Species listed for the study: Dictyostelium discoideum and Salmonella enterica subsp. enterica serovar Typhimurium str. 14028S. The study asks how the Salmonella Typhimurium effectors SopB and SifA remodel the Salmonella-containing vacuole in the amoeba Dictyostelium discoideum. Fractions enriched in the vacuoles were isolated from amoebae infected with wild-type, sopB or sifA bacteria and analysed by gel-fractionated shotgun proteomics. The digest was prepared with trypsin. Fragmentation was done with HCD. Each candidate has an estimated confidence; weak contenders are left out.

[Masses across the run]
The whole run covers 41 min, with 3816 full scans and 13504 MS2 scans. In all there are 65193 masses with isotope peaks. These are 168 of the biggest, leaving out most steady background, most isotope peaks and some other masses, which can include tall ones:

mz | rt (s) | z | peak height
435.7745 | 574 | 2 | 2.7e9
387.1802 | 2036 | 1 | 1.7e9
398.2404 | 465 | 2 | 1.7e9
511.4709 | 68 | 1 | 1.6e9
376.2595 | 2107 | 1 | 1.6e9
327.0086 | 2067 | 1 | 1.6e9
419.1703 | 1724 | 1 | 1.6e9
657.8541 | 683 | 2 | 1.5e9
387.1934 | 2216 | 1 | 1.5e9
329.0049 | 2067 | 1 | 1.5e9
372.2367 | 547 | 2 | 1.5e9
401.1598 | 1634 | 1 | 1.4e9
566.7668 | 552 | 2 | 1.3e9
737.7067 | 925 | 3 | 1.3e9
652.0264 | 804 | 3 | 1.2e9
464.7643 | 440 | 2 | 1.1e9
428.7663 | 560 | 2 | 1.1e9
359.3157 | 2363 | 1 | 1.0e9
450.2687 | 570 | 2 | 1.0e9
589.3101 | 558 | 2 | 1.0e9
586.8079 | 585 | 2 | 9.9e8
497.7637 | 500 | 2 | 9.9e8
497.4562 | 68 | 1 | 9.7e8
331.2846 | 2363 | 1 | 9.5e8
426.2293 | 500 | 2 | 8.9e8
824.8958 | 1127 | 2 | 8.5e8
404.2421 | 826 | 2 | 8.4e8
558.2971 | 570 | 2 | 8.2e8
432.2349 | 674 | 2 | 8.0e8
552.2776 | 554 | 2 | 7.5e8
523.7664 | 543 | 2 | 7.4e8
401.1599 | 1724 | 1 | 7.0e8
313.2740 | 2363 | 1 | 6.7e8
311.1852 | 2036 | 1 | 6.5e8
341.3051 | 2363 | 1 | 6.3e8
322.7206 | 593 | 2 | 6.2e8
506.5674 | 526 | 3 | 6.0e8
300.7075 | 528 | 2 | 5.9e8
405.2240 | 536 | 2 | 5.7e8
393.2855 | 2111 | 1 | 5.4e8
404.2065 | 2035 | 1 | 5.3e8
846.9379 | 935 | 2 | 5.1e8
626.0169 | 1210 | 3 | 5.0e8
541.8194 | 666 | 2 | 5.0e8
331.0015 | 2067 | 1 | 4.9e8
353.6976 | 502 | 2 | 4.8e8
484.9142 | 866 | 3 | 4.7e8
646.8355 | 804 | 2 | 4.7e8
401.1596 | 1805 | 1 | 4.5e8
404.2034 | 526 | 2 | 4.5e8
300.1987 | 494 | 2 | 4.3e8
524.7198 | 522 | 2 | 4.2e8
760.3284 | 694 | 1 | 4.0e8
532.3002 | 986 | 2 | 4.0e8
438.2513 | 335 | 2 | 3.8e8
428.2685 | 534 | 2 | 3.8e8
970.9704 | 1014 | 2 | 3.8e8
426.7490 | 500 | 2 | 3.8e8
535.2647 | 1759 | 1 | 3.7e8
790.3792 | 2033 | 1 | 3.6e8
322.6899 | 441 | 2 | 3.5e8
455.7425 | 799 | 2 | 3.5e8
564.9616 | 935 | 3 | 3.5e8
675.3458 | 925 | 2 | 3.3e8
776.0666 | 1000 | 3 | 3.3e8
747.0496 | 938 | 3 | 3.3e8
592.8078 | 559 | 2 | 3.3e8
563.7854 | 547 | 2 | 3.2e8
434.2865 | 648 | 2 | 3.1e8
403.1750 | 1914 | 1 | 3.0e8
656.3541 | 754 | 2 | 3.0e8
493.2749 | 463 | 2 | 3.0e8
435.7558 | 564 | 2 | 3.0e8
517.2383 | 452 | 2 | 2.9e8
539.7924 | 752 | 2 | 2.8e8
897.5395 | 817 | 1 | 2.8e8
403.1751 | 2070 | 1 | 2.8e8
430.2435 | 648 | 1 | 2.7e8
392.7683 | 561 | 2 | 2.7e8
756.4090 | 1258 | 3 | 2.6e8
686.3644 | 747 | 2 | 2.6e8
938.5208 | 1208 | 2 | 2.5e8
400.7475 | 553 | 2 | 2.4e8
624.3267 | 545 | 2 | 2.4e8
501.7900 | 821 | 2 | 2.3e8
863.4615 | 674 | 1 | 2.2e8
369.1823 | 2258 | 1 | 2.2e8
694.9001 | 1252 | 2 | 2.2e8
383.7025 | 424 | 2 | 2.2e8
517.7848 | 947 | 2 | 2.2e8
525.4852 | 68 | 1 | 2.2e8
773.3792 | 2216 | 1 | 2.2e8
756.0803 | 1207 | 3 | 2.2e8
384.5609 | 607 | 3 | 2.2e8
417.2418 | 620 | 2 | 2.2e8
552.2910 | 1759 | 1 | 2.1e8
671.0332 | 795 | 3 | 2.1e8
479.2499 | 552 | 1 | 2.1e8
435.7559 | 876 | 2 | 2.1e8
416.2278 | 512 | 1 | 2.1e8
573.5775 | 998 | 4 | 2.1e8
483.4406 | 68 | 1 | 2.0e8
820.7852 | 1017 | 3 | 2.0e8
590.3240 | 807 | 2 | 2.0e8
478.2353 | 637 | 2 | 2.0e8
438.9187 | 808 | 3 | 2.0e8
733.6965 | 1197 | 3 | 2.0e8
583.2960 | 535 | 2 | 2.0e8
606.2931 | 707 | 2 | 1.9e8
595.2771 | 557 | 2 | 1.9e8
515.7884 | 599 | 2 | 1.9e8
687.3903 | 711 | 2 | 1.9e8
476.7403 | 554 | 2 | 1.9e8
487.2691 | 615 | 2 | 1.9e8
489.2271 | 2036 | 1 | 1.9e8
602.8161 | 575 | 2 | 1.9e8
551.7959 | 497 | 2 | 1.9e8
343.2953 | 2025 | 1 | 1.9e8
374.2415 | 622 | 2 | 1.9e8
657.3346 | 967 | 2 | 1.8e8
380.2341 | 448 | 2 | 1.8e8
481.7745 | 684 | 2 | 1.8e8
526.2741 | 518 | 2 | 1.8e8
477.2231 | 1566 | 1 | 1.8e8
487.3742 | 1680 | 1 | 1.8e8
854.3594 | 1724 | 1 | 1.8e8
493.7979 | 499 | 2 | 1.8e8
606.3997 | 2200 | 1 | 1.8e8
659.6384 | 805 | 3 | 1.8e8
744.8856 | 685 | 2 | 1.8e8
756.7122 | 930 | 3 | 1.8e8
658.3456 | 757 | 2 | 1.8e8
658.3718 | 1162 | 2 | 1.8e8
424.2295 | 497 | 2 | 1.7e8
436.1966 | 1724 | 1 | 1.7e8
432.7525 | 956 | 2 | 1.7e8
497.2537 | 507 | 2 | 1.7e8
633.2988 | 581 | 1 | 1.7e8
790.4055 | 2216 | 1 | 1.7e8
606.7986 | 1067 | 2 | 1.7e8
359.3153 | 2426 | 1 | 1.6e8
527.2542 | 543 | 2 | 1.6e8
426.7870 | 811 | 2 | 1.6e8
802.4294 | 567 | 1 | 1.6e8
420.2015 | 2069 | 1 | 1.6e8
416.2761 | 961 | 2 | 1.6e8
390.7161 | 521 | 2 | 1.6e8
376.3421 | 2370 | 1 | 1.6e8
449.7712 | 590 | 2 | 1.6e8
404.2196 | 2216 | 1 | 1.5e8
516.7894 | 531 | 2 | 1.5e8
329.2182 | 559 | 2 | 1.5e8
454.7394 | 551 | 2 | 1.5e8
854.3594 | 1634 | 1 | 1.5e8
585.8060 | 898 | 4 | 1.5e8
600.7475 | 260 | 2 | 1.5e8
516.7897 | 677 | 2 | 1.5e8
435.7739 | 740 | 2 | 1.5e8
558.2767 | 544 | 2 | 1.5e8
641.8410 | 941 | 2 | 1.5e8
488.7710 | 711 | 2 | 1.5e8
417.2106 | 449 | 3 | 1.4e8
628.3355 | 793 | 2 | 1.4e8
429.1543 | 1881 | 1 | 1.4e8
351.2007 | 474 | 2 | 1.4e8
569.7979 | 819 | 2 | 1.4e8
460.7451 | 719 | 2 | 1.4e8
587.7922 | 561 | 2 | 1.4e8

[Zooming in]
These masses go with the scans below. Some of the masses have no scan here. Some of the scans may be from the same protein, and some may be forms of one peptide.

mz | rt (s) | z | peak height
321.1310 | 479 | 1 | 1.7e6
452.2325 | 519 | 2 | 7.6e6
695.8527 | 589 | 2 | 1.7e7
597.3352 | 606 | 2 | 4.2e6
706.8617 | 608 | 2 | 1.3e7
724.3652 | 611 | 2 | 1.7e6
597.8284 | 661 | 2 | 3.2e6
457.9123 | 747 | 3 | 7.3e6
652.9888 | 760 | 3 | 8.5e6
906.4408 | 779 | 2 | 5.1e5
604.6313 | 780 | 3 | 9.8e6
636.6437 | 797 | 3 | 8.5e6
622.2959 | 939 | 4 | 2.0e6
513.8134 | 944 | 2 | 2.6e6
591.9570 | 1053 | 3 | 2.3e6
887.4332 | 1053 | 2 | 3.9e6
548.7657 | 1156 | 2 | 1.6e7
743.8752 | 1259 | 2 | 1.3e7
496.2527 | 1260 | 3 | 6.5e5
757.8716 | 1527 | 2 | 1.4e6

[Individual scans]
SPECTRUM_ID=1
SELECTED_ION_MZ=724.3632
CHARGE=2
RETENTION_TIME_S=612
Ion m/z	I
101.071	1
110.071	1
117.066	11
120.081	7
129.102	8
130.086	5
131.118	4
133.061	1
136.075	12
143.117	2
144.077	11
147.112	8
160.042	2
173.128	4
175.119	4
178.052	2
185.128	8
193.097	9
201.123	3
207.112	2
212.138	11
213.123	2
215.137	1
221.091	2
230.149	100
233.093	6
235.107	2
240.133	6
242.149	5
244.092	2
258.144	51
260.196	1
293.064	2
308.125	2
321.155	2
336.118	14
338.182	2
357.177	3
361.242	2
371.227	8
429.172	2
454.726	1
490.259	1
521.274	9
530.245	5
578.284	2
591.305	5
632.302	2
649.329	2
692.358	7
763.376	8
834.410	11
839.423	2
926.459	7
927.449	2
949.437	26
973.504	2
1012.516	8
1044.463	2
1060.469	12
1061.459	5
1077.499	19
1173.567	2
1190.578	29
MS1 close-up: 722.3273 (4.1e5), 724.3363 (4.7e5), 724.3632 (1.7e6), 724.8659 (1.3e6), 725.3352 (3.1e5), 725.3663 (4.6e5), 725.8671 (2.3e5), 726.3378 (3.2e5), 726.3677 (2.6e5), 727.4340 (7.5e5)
ID: [Carbamidomethyl]-SIIQDANQC[Carbamidomethyl]TIK, likely, 65%
Source protein: Probable flavin-containing monoamine oxidase A (maoA, Q54IT3), if the peptide is right
Peak annotations: a2 230.149 | b2 258.144 | y10 1190.578 | y8 949.437 | y9 1077.499 | y9-NH3 1060.469 | a1 117.066 | y7 834.410 | y4 521.274 | y1 147.112 | b3 371.227 | y1-H2O 129.102 | y6 763.376 | b2-H2O 240.133 | y1-NH3 130.086 | internal-IQ 242.149 | y9-H2O^2 530.245 | internal-IQD 357.177 | y5 649.329 | internal-QD 244.092 | internal-QDAN 429.172 | y3 361.242 | y5-NH3 632.302 | b8 927.449 | imm(Q) 101.071 | y2 260.196 | internal-TI 215.137

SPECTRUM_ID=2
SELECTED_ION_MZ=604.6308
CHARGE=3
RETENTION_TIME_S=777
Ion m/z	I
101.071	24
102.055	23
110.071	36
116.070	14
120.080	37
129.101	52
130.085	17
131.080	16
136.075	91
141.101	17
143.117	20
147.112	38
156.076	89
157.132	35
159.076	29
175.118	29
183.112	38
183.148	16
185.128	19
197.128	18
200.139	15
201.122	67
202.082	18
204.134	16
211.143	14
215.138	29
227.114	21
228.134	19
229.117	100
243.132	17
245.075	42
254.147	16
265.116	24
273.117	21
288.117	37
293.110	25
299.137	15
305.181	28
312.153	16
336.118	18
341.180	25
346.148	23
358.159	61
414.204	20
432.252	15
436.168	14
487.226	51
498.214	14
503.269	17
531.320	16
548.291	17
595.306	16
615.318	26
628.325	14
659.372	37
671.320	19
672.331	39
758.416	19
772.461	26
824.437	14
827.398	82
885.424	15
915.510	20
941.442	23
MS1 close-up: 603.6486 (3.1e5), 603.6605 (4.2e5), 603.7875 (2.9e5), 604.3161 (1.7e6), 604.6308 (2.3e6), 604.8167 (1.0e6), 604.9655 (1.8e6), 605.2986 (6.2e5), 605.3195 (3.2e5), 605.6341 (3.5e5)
ID: IDELSAELNPDKPYAH, confident, 99%
Source protein: Probable flavin-containing monoamine oxidase A (maoA, Q54IT3)
Peak annotations: b2 229.117 | imm(Y) 136.075 | y1 156.076 | y7 827.398 | a2 201.122 | b3 358.159 | y4 487.226 | internal-PDKPYA 672.331 | internal-SAE 288.117 | imm(H) 110.071 | y5 615.318 | internal-PDK 341.180 | y8 941.442 | imm(E) 102.055 | y2 227.114 | y7^2 414.204 | y12^2 671.320

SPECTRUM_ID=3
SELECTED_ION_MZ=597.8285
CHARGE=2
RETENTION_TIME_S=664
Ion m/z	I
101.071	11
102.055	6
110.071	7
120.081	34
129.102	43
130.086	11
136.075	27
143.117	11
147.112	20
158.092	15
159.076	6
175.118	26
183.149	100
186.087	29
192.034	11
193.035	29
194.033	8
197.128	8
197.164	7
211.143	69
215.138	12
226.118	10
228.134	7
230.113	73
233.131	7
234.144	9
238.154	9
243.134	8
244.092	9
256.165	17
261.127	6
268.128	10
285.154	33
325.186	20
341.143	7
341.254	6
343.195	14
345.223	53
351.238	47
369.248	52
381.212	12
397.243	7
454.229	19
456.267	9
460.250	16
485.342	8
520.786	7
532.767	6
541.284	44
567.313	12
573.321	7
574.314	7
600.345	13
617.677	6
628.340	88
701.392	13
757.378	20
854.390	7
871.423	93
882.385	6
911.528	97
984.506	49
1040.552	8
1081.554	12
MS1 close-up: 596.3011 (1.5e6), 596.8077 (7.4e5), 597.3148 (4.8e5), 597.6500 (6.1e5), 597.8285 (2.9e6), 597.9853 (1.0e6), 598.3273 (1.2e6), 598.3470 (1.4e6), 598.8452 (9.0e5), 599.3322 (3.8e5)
ID: LPINEPAN[Deamidated]GIR, confident, 99%
Source protein: 4-hydroxyphenylpyruvate dioxygenase (hpd, Q76NV5)
Peak annotations: a2 183.149 | y8 871.423 | y6 628.340 | b2 211.143 | y3 345.223 | y9 984.506 | y10^2 541.284 | y1 175.118 | y7 757.378 | internal-PIN 325.186 | internal-PINE 454.229 | y4 460.250 | y1-NH3 158.092 | y10 1081.554 | b5 567.313 | internal-NE 244.092 | internal-NEP 341.143 | internal-IN 228.134 | y8-NH3 854.390 | y10-NH3^2 532.767 | imm(E) 102.055

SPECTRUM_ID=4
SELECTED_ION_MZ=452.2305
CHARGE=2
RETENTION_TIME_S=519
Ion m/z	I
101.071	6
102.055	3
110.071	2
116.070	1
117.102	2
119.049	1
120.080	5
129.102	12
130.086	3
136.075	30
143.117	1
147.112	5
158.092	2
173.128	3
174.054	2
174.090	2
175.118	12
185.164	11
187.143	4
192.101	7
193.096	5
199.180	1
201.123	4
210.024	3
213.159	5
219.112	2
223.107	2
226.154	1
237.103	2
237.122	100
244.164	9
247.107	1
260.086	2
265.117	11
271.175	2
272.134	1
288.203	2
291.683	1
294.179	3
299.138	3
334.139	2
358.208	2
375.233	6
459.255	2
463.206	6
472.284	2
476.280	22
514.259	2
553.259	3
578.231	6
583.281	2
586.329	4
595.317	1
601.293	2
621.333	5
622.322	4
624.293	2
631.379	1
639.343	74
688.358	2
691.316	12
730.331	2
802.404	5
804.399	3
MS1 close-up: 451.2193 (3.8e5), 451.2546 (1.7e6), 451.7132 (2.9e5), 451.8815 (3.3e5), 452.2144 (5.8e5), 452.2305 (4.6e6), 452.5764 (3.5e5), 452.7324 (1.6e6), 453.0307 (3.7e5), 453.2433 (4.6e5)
ID: TYYTSLR, confident, 99%
Source protein: 4-hydroxyphenylpyruvate dioxygenase (hpd, Q76NV5)
Peak annotations: a2 237.122 | y5 639.343 | imm(Y) 136.075 | y4 476.280 | y1 175.118 | b2 265.117 | y3 375.233 | y5-H2O 621.333 | y6 802.404 | y5-NH3 622.322 | internal-SL 201.123 | internal-SL-CO 173.128 | y1-NH3 158.092 | y2-NH3 271.175 | y3-NH3 358.208 | y2 288.203 | y4-NH3 459.255 | b2-H2O 247.107

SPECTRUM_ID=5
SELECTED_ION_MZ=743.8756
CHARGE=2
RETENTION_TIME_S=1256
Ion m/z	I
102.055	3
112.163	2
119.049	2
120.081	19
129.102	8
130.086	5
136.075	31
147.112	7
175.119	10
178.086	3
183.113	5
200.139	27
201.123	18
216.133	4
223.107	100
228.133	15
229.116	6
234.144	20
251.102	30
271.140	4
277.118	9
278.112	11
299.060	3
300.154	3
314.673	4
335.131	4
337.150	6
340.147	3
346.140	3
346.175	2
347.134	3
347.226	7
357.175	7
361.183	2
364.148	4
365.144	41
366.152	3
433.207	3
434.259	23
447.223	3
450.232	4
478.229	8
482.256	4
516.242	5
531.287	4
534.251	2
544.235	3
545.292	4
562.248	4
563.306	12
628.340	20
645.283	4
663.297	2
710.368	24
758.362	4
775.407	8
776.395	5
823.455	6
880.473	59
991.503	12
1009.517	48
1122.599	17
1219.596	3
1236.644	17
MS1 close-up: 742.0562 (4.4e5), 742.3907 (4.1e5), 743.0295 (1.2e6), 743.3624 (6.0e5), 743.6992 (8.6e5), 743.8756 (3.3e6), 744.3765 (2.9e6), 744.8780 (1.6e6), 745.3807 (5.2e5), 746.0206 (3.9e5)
ID: SYNLEGLFESISK, confident, 99%
Source protein: Probable flavin-containing monoamine oxidase A (maoA, Q54IT3)
Peak annotations: a2 223.107 | y8 880.473 | y9 1009.517 | b3 365.144 | imm(Y) 136.075 | b2 251.102 | internal-NL-CO 200.139 | y6 710.368 | y4 434.259 | y2 234.144 | imm(F) 120.081 | internal-SI 201.123 | y10 1122.599 | y11 1236.644 | internal-NL 228.133 | y9-H2O 991.503 | y5 563.306 | internal-YN 278.112 | internal-FE 277.118 | b4 478.229 | y1-H2O 129.102 | y1 147.112 | internal-NLE 357.175 | y3 347.226 | a3 337.150 | y7 823.455 | internal-SI-H2O 183.113 | y1-NH3 130.086 | y5-H2O 545.292 | a4 450.232 | y2-H2O 216.133 | internal-FES 364.148 | b3-H2O 347.134 | internal-EGLF 447.223 | imm(E) 102.055 | internal-LEG 300.154 | internal-FES-H2O 346.140

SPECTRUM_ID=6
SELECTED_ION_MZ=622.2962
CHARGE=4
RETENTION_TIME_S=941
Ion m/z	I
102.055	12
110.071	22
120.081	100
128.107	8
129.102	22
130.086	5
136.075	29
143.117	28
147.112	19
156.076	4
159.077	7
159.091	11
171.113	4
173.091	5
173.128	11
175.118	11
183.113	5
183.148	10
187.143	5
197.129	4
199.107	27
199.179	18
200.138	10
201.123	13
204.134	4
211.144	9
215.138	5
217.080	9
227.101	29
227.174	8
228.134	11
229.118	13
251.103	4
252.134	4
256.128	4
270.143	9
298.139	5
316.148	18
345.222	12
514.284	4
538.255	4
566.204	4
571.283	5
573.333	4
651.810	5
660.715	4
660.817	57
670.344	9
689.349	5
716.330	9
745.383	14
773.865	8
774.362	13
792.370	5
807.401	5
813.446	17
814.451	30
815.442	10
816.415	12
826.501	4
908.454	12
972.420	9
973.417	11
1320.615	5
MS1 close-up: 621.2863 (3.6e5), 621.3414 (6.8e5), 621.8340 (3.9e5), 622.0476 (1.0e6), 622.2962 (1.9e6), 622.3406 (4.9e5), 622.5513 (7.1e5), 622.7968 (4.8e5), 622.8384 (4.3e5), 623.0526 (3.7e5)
ID: ILTADYDFPEPEWTHVSEHAK via the M+1 peak, confident, 99%
Source protein: Probable myosin light chain kinase DDB_G0275057 (DDB_G0275057, Q869W6)
Peak annotations: imm(F) 120.081 | y11^2 660.817 | internal-PE 227.101 | imm(Y) 136.075 | internal-PE-CO 199.107 | y1-H2O 129.102 | imm(H) 110.071 | y1 147.112 | internal-VSE 316.148 | a2 199.179 | b7-H2O 774.362 | y2-NH3 201.123 | y8 908.454 | imm(E) 102.055 | imm(W) 159.091 | y2-H2O 200.138 | y12-H2O^2 716.330 | internal-SE 217.080 | y6 670.344 | b2 227.174 | y13^2 773.865 | internal-LT 215.138 | y1-NH3 130.086 | internal-TA 173.091 | y7 807.401 | b7 792.370 | internal-VSE-H2O 298.139 | y5 571.283 | y11-H2O^2 651.810 | internal-LT-CO 187.143 | y11 1320.615 | internal-LT-H2O 197.129 | b5 514.284

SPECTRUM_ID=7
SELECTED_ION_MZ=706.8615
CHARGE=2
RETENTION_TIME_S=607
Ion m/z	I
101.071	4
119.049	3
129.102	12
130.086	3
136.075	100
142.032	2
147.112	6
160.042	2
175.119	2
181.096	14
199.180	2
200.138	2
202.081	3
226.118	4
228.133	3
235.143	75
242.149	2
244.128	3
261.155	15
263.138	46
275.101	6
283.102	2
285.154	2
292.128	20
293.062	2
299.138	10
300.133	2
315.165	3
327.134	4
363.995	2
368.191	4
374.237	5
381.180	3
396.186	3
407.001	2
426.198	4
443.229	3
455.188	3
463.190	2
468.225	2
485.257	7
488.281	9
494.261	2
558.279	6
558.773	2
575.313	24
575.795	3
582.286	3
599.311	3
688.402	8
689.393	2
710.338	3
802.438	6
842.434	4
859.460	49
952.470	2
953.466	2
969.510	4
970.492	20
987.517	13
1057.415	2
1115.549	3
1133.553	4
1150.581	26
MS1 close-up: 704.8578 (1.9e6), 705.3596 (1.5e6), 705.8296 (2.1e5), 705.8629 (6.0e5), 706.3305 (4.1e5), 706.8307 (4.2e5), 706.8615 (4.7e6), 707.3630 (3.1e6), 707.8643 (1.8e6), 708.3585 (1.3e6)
ID: VYYQGNISNLNK, confident, 99%
Source protein: Probable flavin-containing monoamine oxidase A (maoA, Q54IT3)
Peak annotations: imm(Y) 136.075 | a2 235.143 | y8 859.460 | b2 263.138 | y10 1150.581 | y5 575.313 | internal-YQ 292.128 | y9-NH3 970.492 | y2 261.155 | y9 987.517 | y1-H2O 129.102 | internal-YY-CO 299.138 | y4 488.281 | y6 688.402 | y9-H2O^2 485.257 | y1 147.112 | y7 802.438 | y3 374.237 | b3 426.198 | y9-H2O 969.510 | y10-NH3 1133.553 | y8-NH3 842.434 | imm(Q) 101.071 | internal-YY 327.134 | y1-NH3 130.086 | y10^2 575.795 | y2-NH3 244.128 | internal-NIS 315.165 | internal-SN 202.081 | internal-NI 228.133 | internal-YYQ 455.188 | internal-GNI 285.154 | y9^2 494.261 | internal-NI-CO 200.138 | internal-YQGN 463.190

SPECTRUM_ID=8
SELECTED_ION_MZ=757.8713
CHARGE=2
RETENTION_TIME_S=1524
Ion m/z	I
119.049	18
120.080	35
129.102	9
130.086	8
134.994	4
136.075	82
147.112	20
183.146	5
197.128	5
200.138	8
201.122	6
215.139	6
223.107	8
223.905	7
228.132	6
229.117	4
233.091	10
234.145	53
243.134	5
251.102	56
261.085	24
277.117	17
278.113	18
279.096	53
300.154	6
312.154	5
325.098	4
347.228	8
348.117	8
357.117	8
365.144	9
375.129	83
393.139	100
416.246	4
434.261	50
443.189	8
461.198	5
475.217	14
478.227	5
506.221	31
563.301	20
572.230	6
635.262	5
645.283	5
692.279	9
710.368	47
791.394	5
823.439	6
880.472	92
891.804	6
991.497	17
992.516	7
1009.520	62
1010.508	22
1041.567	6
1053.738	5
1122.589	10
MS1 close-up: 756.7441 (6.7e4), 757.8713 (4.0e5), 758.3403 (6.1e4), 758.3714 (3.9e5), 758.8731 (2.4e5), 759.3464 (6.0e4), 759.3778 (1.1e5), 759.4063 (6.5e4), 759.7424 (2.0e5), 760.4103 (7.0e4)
Against scan 5, the neutral mass is about 27.99 Da heavier. The peaks in common include scan 5's y2, y3, y4, y5, y6, y8, y9 and y10. Moved by the same mass: scan 5's b2 to 279.096, b3 to 393.139, b4 to 506.221.
ID: [Formyl]-SYNLEGLFESISK, likely, 80%; alternatively S[Formyl]YNLEGLFESISK, unlikely, 10%
The site of the modification is ambiguous.
Source protein: Probable flavin-containing monoamine oxidase A (maoA, Q54IT3)
Peak annotations, taking the likeliest candidate: b3 393.139 | y8 880.472 | b3-H2O 375.129 | imm(Y) 136.075 | y9 1009.520 | a2 251.102 | b2 279.096 | y2 234.145 | y4 434.261 | y6 710.368 | imm(F) 120.080 | b4 506.221 | b2-H2O 261.085 | y1 147.112 | y5 563.301 | internal-YN 278.113 | internal-FE 277.117 | y9-H2O 991.497 | y10 1122.589 | y1-H2O 129.102 | b6 692.279 | a3 365.144 | internal-NL-CO 200.138 | y3 347.228 | y1-NH3 130.086 | internal-NL 228.132 | internal-LEG 300.154 | internal-SI 201.122 | internal-LE-CO 215.139 | b5 635.262 | a4 478.227 | internal-LE 243.134 | y4-H2O 416.246

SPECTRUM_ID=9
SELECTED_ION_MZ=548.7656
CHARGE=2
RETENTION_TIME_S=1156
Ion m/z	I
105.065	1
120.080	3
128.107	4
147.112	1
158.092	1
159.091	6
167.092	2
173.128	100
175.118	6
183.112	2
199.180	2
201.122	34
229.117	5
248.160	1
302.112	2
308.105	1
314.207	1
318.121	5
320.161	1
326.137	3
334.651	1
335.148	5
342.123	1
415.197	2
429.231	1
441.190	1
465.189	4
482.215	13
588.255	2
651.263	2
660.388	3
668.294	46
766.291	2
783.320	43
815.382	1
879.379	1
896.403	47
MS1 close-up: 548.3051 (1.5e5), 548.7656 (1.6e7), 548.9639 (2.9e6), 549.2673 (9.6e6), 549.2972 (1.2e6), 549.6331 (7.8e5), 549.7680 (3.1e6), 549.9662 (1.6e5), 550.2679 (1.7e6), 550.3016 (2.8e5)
ID: SIIDWFC[Carbamidomethyl]R, confident, 99%
Source protein: Probable flavin-containing monoamine oxidase A (maoA, Q54IT3)
Peak annotations: a2 173.128 | y6 896.403 | y4 668.294 | y5 783.320 | b2 201.122 | y3 482.215 | y1 175.118 | imm(W) 159.091 | y2-NH3 318.121 | y2 335.148 | internal-ID 229.117 | y3-NH3 465.189 | imm(F) 120.080 | y4-NH3^2 326.137 | y5-NH3 766.291 | internal-IDW 415.197 | y4-NH3 651.263 | internal-DW 302.112 | b2-H2O 183.112 | y6-NH3 879.379 | y1-NH3 158.092 | internal-FC[Carbamidomethyl] 308.105 | b4 429.231 | y4^2 334.651 | b3 314.207

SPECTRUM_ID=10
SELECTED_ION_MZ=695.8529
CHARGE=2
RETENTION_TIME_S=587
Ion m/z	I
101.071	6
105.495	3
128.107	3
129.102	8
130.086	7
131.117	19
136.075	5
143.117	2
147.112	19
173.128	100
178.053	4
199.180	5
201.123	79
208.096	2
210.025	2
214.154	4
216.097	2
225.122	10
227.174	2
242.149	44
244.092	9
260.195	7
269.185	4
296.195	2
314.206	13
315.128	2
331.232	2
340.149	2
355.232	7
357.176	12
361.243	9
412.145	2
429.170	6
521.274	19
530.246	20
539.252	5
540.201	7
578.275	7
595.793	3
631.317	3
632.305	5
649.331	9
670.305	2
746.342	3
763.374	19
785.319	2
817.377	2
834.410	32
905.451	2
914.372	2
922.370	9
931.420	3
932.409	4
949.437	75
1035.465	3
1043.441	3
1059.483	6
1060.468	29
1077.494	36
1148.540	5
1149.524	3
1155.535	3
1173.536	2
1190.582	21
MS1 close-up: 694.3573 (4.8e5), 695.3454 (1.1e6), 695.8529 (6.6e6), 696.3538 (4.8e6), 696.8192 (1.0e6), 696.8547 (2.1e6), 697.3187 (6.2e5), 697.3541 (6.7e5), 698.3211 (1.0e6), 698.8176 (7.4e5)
ID: SIIQDANQC[Carbamidomethyl]TIK, confident, 99%
Source protein: Probable flavin-containing monoamine oxidase A (maoA, Q54IT3)
Peak annotations: a2 173.128 | b2 201.123 | y8 949.437 | internal-IQ 242.149 | y9 1077.494 | y7 834.410 | y9-NH3 1060.468 | y10 1190.582 | y9-H2O^2 530.246 | y1 147.112 | y4 521.274 | y6 763.374 | b3 314.206 | internal-IQD 357.176 | y5 649.331 | internal-QD 244.092 | y3 361.243 | y1-H2O 129.102 | internal-IIQ 355.232 | y2 260.195 | y1-NH3 130.086 | imm(Q) 101.071 | internal-QDAN 429.170 | y9-H2O 1059.483 | y9^2 539.252 | y5-NH3 632.305 | internal-II-CO 199.180 | y8-NH3 932.409 | internal-IQ-CO 214.154 | y8-H2O 931.420 | y10^2 595.793 | y5-H2O 631.317 | y6-NH3 746.342 | internal-QDA 315.128 | y7-NH3 817.377 | internal-QD-CO 216.097 | internal-II 227.174 | b3-H2O 296.195

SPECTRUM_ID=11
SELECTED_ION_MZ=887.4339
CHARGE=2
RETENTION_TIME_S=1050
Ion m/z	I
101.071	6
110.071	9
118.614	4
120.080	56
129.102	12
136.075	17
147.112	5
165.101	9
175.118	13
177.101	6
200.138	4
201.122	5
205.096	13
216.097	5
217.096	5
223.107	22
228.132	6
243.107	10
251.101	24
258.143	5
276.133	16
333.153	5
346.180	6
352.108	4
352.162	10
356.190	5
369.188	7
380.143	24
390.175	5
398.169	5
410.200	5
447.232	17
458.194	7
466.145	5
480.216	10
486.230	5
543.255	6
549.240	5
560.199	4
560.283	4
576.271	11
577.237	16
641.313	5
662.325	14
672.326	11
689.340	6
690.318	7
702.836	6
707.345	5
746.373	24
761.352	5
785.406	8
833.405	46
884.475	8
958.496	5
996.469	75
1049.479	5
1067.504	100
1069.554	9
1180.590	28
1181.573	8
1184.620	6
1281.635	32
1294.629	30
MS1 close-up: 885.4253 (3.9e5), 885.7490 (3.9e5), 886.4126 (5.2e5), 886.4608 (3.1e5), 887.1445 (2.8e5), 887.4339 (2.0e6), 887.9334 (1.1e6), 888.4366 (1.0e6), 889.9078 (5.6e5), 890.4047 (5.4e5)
ID: FGFQNLAYSGLETGNR, confident, 99%
Source protein: 4-hydroxyphenylpyruvate dioxygenase (hpd, Q76NV5)
Peak annotations: y10 1067.504 | y9 996.469 | imm(F) 120.080 | y8 833.405 | y12 1294.629 | y11 1180.590 | y7 746.373 | internal-YS 251.101 | internal-YS-CO 223.107 | imm(Y) 136.075 | y4 447.232 | internal-FQ 276.133 | b5-NH3 577.237 | b2 205.096 | y1 175.118 | y5 576.271 | y6-NH3 672.326 | b3 352.162 | internal-QN 243.107 | b4 480.216 | b6-NH3 690.318 | imm(Q) 101.071 | y3 346.180 | b6-H2O 689.340 | internal-NL 228.132 | a2 177.101 | y13-H2O^2 702.836 | y10-H2O 1049.479 | internal-FQN 390.175 | b7-NH3 761.352 | internal-GFQ 333.153 | b6 707.345 | internal-QNL 356.190 | internal-SGL 258.143 | internal-NL-CO 200.138

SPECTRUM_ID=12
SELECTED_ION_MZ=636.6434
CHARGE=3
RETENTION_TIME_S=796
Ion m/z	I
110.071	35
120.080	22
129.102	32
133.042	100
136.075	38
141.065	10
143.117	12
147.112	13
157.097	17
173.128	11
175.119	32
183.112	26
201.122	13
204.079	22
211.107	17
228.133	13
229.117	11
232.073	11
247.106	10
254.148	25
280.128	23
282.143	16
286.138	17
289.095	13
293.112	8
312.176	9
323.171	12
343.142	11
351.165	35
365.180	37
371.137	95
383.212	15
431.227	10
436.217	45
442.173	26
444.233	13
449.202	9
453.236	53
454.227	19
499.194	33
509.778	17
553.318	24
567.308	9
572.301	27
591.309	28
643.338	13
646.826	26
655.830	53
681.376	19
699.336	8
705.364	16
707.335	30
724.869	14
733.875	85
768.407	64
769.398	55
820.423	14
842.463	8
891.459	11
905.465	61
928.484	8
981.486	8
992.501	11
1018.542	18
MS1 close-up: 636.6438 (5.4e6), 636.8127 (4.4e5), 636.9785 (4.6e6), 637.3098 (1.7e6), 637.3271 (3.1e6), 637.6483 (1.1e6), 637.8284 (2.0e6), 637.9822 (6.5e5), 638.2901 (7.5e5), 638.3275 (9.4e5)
ID: [Gln->pyro-Glu]-QVC[Carbamidomethyl]AGVEYLHSQGIAHR, confident, 99%
Source protein: Probable myosin light chain kinase DDB_G0275057 (DDB_G0275057, Q869W6)
Peak annotations: imm(C(cam)) 133.042 | b3 371.137 | y13^2 733.875 | y7 768.407 | y8 905.465 | y14^2 769.398 | y8^2 453.236 | y11^2 655.830 | imm(Y) 136.075 | imm(H) 110.071 | b5 499.194 | internal-GV-CO 129.102 | y1 175.119 | y10^2 591.309 | y11-H2O^2 646.826 | b4 442.173 | a2 183.112 | y5 553.318 | internal-C[Carbamidomethyl]A-CO 204.079 | y6 681.376 | y9 1018.542 | internal-GV 157.097 | y9^2 509.778 | internal-GVE 286.138 | b2 211.107 | y12^2 705.364 | y3 383.212 | y13-H2O^2 724.869 | internal-VE-CO 201.122 | internal-C[Carbamidomethyl]AG 289.095 | y8-H2O^2 444.233 | internal-AGV 228.133 | a3 343.142 | internal-VE 229.117 | internal-C[Carbamidomethyl]A 232.073 | y2 312.176 | internal-GVEY 449.202 | internal-EY 293.112

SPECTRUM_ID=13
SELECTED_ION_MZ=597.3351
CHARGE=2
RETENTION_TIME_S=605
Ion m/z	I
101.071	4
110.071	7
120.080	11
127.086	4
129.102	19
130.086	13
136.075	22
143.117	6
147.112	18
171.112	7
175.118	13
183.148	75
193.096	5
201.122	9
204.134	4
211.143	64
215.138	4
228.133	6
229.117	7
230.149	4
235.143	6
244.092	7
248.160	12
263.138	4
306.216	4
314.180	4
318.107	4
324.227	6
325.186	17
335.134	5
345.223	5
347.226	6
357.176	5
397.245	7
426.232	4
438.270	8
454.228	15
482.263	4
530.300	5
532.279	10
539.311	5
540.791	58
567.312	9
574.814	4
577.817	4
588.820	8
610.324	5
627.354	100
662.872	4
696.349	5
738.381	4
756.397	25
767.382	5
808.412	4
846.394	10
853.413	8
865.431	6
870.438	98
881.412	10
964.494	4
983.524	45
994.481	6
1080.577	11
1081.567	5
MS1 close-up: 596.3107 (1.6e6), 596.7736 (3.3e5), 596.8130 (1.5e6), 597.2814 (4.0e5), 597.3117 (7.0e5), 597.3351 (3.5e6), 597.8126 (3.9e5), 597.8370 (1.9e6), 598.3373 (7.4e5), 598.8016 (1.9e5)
Compared with scan 3, the neutral mass is about 0.99 Da lighter. Recurring here: that scan's b2, b5, y1 and y3. Shifted by that mass: scan 3's y6 to 627.354, y7 to 756.397, y8 to 870.438, y9 to 983.524, y10 to 1080.577.
ID: LPINEPANGIR, confident, 99%
Source protein: 4-hydroxyphenylpyruvate dioxygenase (hpd, Q76NV5)
Peak annotations: y6 627.354 | y8 870.438 | a2 183.148 | b2 211.143 | y10^2 540.791 | y9 983.524 | y7 756.397 | internal-PIN 325.186 | internal-PINE 454.228 | y1 175.118 | y10 1080.577 | y10-NH3^2 532.279 | b5 567.312 | y8-NH3 853.413 | b4 438.270 | prec-NH3^2 588.820 | internal-NE 244.092 | internal-GI 171.112 | internal-IN 228.133 | internal-GI-CO 143.117 | b3 324.227 | y6-NH3 610.324 | y5 530.300 | internal-INE 357.176 | y3 345.223 | b3-H2O 306.216 | y7-H2O 738.381 | y6^2 314.180

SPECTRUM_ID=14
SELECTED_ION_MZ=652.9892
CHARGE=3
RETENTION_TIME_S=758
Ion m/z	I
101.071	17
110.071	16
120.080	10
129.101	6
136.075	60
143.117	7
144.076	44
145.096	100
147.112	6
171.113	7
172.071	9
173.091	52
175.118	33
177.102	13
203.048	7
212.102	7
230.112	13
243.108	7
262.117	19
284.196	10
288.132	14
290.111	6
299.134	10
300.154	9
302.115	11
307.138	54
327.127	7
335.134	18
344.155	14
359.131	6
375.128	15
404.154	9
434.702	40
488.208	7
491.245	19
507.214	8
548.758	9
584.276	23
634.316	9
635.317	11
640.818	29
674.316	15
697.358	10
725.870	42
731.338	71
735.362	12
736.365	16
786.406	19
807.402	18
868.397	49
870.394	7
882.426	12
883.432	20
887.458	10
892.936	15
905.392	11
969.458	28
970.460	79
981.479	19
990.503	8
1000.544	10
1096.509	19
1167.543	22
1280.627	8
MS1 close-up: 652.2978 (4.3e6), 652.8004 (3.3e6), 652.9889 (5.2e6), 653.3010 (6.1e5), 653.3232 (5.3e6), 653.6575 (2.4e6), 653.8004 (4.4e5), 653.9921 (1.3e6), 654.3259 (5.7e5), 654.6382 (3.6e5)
ID: TAGNYGLLADIHGGAQQDR, confident, 99%
Source protein: Probable flavin-containing monoamine oxidase A (maoA, Q54IT3)
Peak annotations: a2 145.096 | y7 731.338 | imm(Y) 136.075 | b2 173.091 | y8 868.397 | internal-GN-CO 144.076 | y14^2 725.870 | y8^2 434.702 | y1 175.118 | y12^2 640.818 | y11^2 584.276 | y11 1167.543 | y9^2 491.245 | y10 1096.509 | y9 981.479 | internal-GNY 335.134 | y15^2 807.402 | imm(Q) 101.071 | imm(H) 110.071 | y6 674.316 | y17^2 892.936 | b4 344.155 | b3 230.112 | internal-GLL 284.196 | y13^2 697.358 | internal-GN 172.071 | internal-LAD 300.154 | y10^2 548.758 | y12 1280.627 | b5 507.214 | internal-GL-CO 143.117 | b4-NH3 327.127 | internal-GL 171.113 | internal-AGN 243.108 | b3-H2O 212.102

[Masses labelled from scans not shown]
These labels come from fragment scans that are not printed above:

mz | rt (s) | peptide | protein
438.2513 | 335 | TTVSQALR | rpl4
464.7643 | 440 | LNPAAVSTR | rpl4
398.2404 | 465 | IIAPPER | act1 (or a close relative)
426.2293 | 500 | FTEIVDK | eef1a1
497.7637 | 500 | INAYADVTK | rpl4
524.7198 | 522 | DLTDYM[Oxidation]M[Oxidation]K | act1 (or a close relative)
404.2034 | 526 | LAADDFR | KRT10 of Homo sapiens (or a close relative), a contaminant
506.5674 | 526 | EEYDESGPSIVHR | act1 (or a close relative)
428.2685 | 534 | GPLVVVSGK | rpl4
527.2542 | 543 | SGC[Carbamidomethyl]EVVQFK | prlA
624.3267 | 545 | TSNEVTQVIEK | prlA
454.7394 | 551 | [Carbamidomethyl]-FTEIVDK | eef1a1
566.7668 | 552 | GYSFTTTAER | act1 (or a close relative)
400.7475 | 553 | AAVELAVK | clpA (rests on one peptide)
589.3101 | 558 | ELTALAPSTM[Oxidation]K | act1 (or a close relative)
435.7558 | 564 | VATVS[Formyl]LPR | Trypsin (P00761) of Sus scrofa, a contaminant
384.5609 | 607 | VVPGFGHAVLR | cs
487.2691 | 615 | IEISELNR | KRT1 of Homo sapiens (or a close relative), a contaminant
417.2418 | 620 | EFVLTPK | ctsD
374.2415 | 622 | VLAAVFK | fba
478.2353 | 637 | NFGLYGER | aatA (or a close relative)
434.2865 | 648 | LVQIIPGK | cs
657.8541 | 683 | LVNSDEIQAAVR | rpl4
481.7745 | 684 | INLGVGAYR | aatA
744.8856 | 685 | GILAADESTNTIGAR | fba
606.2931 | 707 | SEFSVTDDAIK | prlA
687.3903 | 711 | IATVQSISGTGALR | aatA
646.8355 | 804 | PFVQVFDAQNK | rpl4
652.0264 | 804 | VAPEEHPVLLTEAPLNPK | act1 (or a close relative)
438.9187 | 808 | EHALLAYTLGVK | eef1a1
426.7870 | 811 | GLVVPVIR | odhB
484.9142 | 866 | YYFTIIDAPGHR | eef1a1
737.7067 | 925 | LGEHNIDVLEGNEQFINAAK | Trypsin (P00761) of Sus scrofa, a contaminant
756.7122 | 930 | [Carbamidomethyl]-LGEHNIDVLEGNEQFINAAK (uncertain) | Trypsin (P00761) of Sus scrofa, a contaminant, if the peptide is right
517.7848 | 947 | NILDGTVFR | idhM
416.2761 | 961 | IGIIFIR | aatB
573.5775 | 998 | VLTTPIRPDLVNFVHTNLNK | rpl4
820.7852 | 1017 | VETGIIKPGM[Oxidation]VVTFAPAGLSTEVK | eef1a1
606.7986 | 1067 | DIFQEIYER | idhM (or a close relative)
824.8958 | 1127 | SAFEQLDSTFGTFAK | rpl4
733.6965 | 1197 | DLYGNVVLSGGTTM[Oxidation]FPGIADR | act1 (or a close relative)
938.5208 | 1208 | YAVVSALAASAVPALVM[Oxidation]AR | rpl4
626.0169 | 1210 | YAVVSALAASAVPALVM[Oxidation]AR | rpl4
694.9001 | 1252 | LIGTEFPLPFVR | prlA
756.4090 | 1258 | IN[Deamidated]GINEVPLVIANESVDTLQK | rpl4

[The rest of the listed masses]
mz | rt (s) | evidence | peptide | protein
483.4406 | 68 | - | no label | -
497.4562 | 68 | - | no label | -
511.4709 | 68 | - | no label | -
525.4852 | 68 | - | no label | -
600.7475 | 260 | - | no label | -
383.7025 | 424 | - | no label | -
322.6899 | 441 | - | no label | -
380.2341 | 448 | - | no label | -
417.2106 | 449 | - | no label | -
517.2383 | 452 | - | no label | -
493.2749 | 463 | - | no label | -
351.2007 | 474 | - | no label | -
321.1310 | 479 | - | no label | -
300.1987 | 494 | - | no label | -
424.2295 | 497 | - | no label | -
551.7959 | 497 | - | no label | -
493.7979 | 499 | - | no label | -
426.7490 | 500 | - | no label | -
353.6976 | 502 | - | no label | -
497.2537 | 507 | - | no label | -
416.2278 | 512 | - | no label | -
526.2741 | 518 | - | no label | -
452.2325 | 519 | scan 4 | TYYTSLR | hpd
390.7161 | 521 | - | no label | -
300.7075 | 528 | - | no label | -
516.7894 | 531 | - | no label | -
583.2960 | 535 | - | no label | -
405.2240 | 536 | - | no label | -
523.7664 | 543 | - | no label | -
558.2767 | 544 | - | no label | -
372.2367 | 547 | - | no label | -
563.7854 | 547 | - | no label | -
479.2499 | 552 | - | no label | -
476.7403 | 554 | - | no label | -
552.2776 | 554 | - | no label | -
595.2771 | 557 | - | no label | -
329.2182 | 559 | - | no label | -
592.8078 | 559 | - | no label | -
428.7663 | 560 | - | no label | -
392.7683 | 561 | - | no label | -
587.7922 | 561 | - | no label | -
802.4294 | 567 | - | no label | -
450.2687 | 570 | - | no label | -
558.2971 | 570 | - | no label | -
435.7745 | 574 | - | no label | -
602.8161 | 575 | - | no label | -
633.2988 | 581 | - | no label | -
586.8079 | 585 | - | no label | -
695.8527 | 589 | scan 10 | SIIQDANQC[Carbamidomethyl]TIK | maoA
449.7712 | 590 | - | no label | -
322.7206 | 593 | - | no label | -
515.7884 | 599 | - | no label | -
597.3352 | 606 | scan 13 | LPINEPANGIR | hpd
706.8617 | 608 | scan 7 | VYYQGNISNLNK | maoA
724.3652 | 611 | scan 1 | [Carbamidomethyl]-SIIQDANQC[Carbamidomethyl]TIK (uncertain) | maoA, if the peptide is right
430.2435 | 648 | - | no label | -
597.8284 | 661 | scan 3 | LPINEPAN[Deamidated]GIR | hpd
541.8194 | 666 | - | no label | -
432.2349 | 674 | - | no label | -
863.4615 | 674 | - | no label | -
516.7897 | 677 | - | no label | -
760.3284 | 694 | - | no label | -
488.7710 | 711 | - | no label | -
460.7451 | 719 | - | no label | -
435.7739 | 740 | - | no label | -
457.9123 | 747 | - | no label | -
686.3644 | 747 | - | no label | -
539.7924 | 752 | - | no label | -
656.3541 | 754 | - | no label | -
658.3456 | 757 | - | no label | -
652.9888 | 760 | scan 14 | TAGNYGLLADIHGGAQQDR | maoA
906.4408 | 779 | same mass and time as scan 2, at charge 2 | IDELSAELNPDKPYAH | maoA
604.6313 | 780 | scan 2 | IDELSAELNPDKPYAH | maoA
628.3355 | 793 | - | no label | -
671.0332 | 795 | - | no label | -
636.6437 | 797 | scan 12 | [Gln->pyro-Glu]-QVC[Carbamidomethyl]AGVEYLHSQGIAHR | DDB_G0275057
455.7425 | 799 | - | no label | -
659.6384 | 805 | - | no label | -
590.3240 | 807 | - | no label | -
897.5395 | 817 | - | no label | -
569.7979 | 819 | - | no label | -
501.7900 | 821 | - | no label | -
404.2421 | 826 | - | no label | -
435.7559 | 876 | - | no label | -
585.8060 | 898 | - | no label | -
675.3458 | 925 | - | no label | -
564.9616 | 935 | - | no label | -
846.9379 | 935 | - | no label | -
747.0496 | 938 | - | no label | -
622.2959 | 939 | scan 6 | ILTADYDFPEPEWTHVSEHAK via the M+1 peak | DDB_G0275057
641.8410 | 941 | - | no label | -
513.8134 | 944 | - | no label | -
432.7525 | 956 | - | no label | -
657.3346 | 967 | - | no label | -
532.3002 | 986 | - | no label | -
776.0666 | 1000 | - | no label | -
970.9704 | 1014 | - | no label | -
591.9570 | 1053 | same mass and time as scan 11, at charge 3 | FGFQNLAYSGLETGNR | hpd
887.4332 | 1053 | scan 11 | FGFQNLAYSGLETGNR | hpd
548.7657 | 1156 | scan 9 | SIIDWFC[Carbamidomethyl]R | maoA
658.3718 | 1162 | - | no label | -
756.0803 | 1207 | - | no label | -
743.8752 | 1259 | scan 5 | SYNLEGLFESISK | maoA
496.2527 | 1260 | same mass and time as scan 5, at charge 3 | SYNLEGLFESISK | maoA
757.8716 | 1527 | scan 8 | [Formyl]-SYNLEGLFESISK (site uncertain) | maoA
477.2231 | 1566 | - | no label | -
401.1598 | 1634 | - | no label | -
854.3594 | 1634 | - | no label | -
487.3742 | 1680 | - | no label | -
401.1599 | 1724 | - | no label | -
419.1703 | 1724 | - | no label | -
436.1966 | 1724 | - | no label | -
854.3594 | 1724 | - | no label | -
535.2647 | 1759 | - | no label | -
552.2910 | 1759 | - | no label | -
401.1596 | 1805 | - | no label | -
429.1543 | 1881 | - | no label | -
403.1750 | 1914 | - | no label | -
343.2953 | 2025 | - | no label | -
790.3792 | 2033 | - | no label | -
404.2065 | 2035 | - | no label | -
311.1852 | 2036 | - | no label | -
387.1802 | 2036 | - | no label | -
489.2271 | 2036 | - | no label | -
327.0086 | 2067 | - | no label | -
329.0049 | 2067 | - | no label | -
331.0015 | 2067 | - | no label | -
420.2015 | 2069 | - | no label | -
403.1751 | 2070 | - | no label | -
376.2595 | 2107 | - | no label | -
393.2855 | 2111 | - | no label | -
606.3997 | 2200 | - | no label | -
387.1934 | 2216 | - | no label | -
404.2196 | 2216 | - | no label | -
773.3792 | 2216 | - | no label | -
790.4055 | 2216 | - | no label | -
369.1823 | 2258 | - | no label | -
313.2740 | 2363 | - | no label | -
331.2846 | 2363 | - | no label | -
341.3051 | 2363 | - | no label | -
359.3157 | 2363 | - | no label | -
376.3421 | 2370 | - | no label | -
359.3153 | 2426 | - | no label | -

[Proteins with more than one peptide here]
- Scans 2, 5, 7, 8, 9, 10 and 14: 6 peptides of Probable flavin-containing monoamine oxidase A (maoA, Q54IT3). These scans cover residues 96-136, 162-169, 190-208 and 237-248 of its 456 residues. Scan 1 may belong here too.
- Scans 3, 4, 11 and 13: 3 peptides of 4-hydroxyphenylpyruvate dioxygenase (hpd, Q76NV5). These scans cover residues 25-40, 224-234 and 280-286 of its 367 residues.
- Scans 6 and 12: 2 peptides of Probable myosin light chain kinase DDB_G0275057 (DDB_G0275057, Q869W6). These scans cover residues 161-177 and 267-287 of its 349 residues.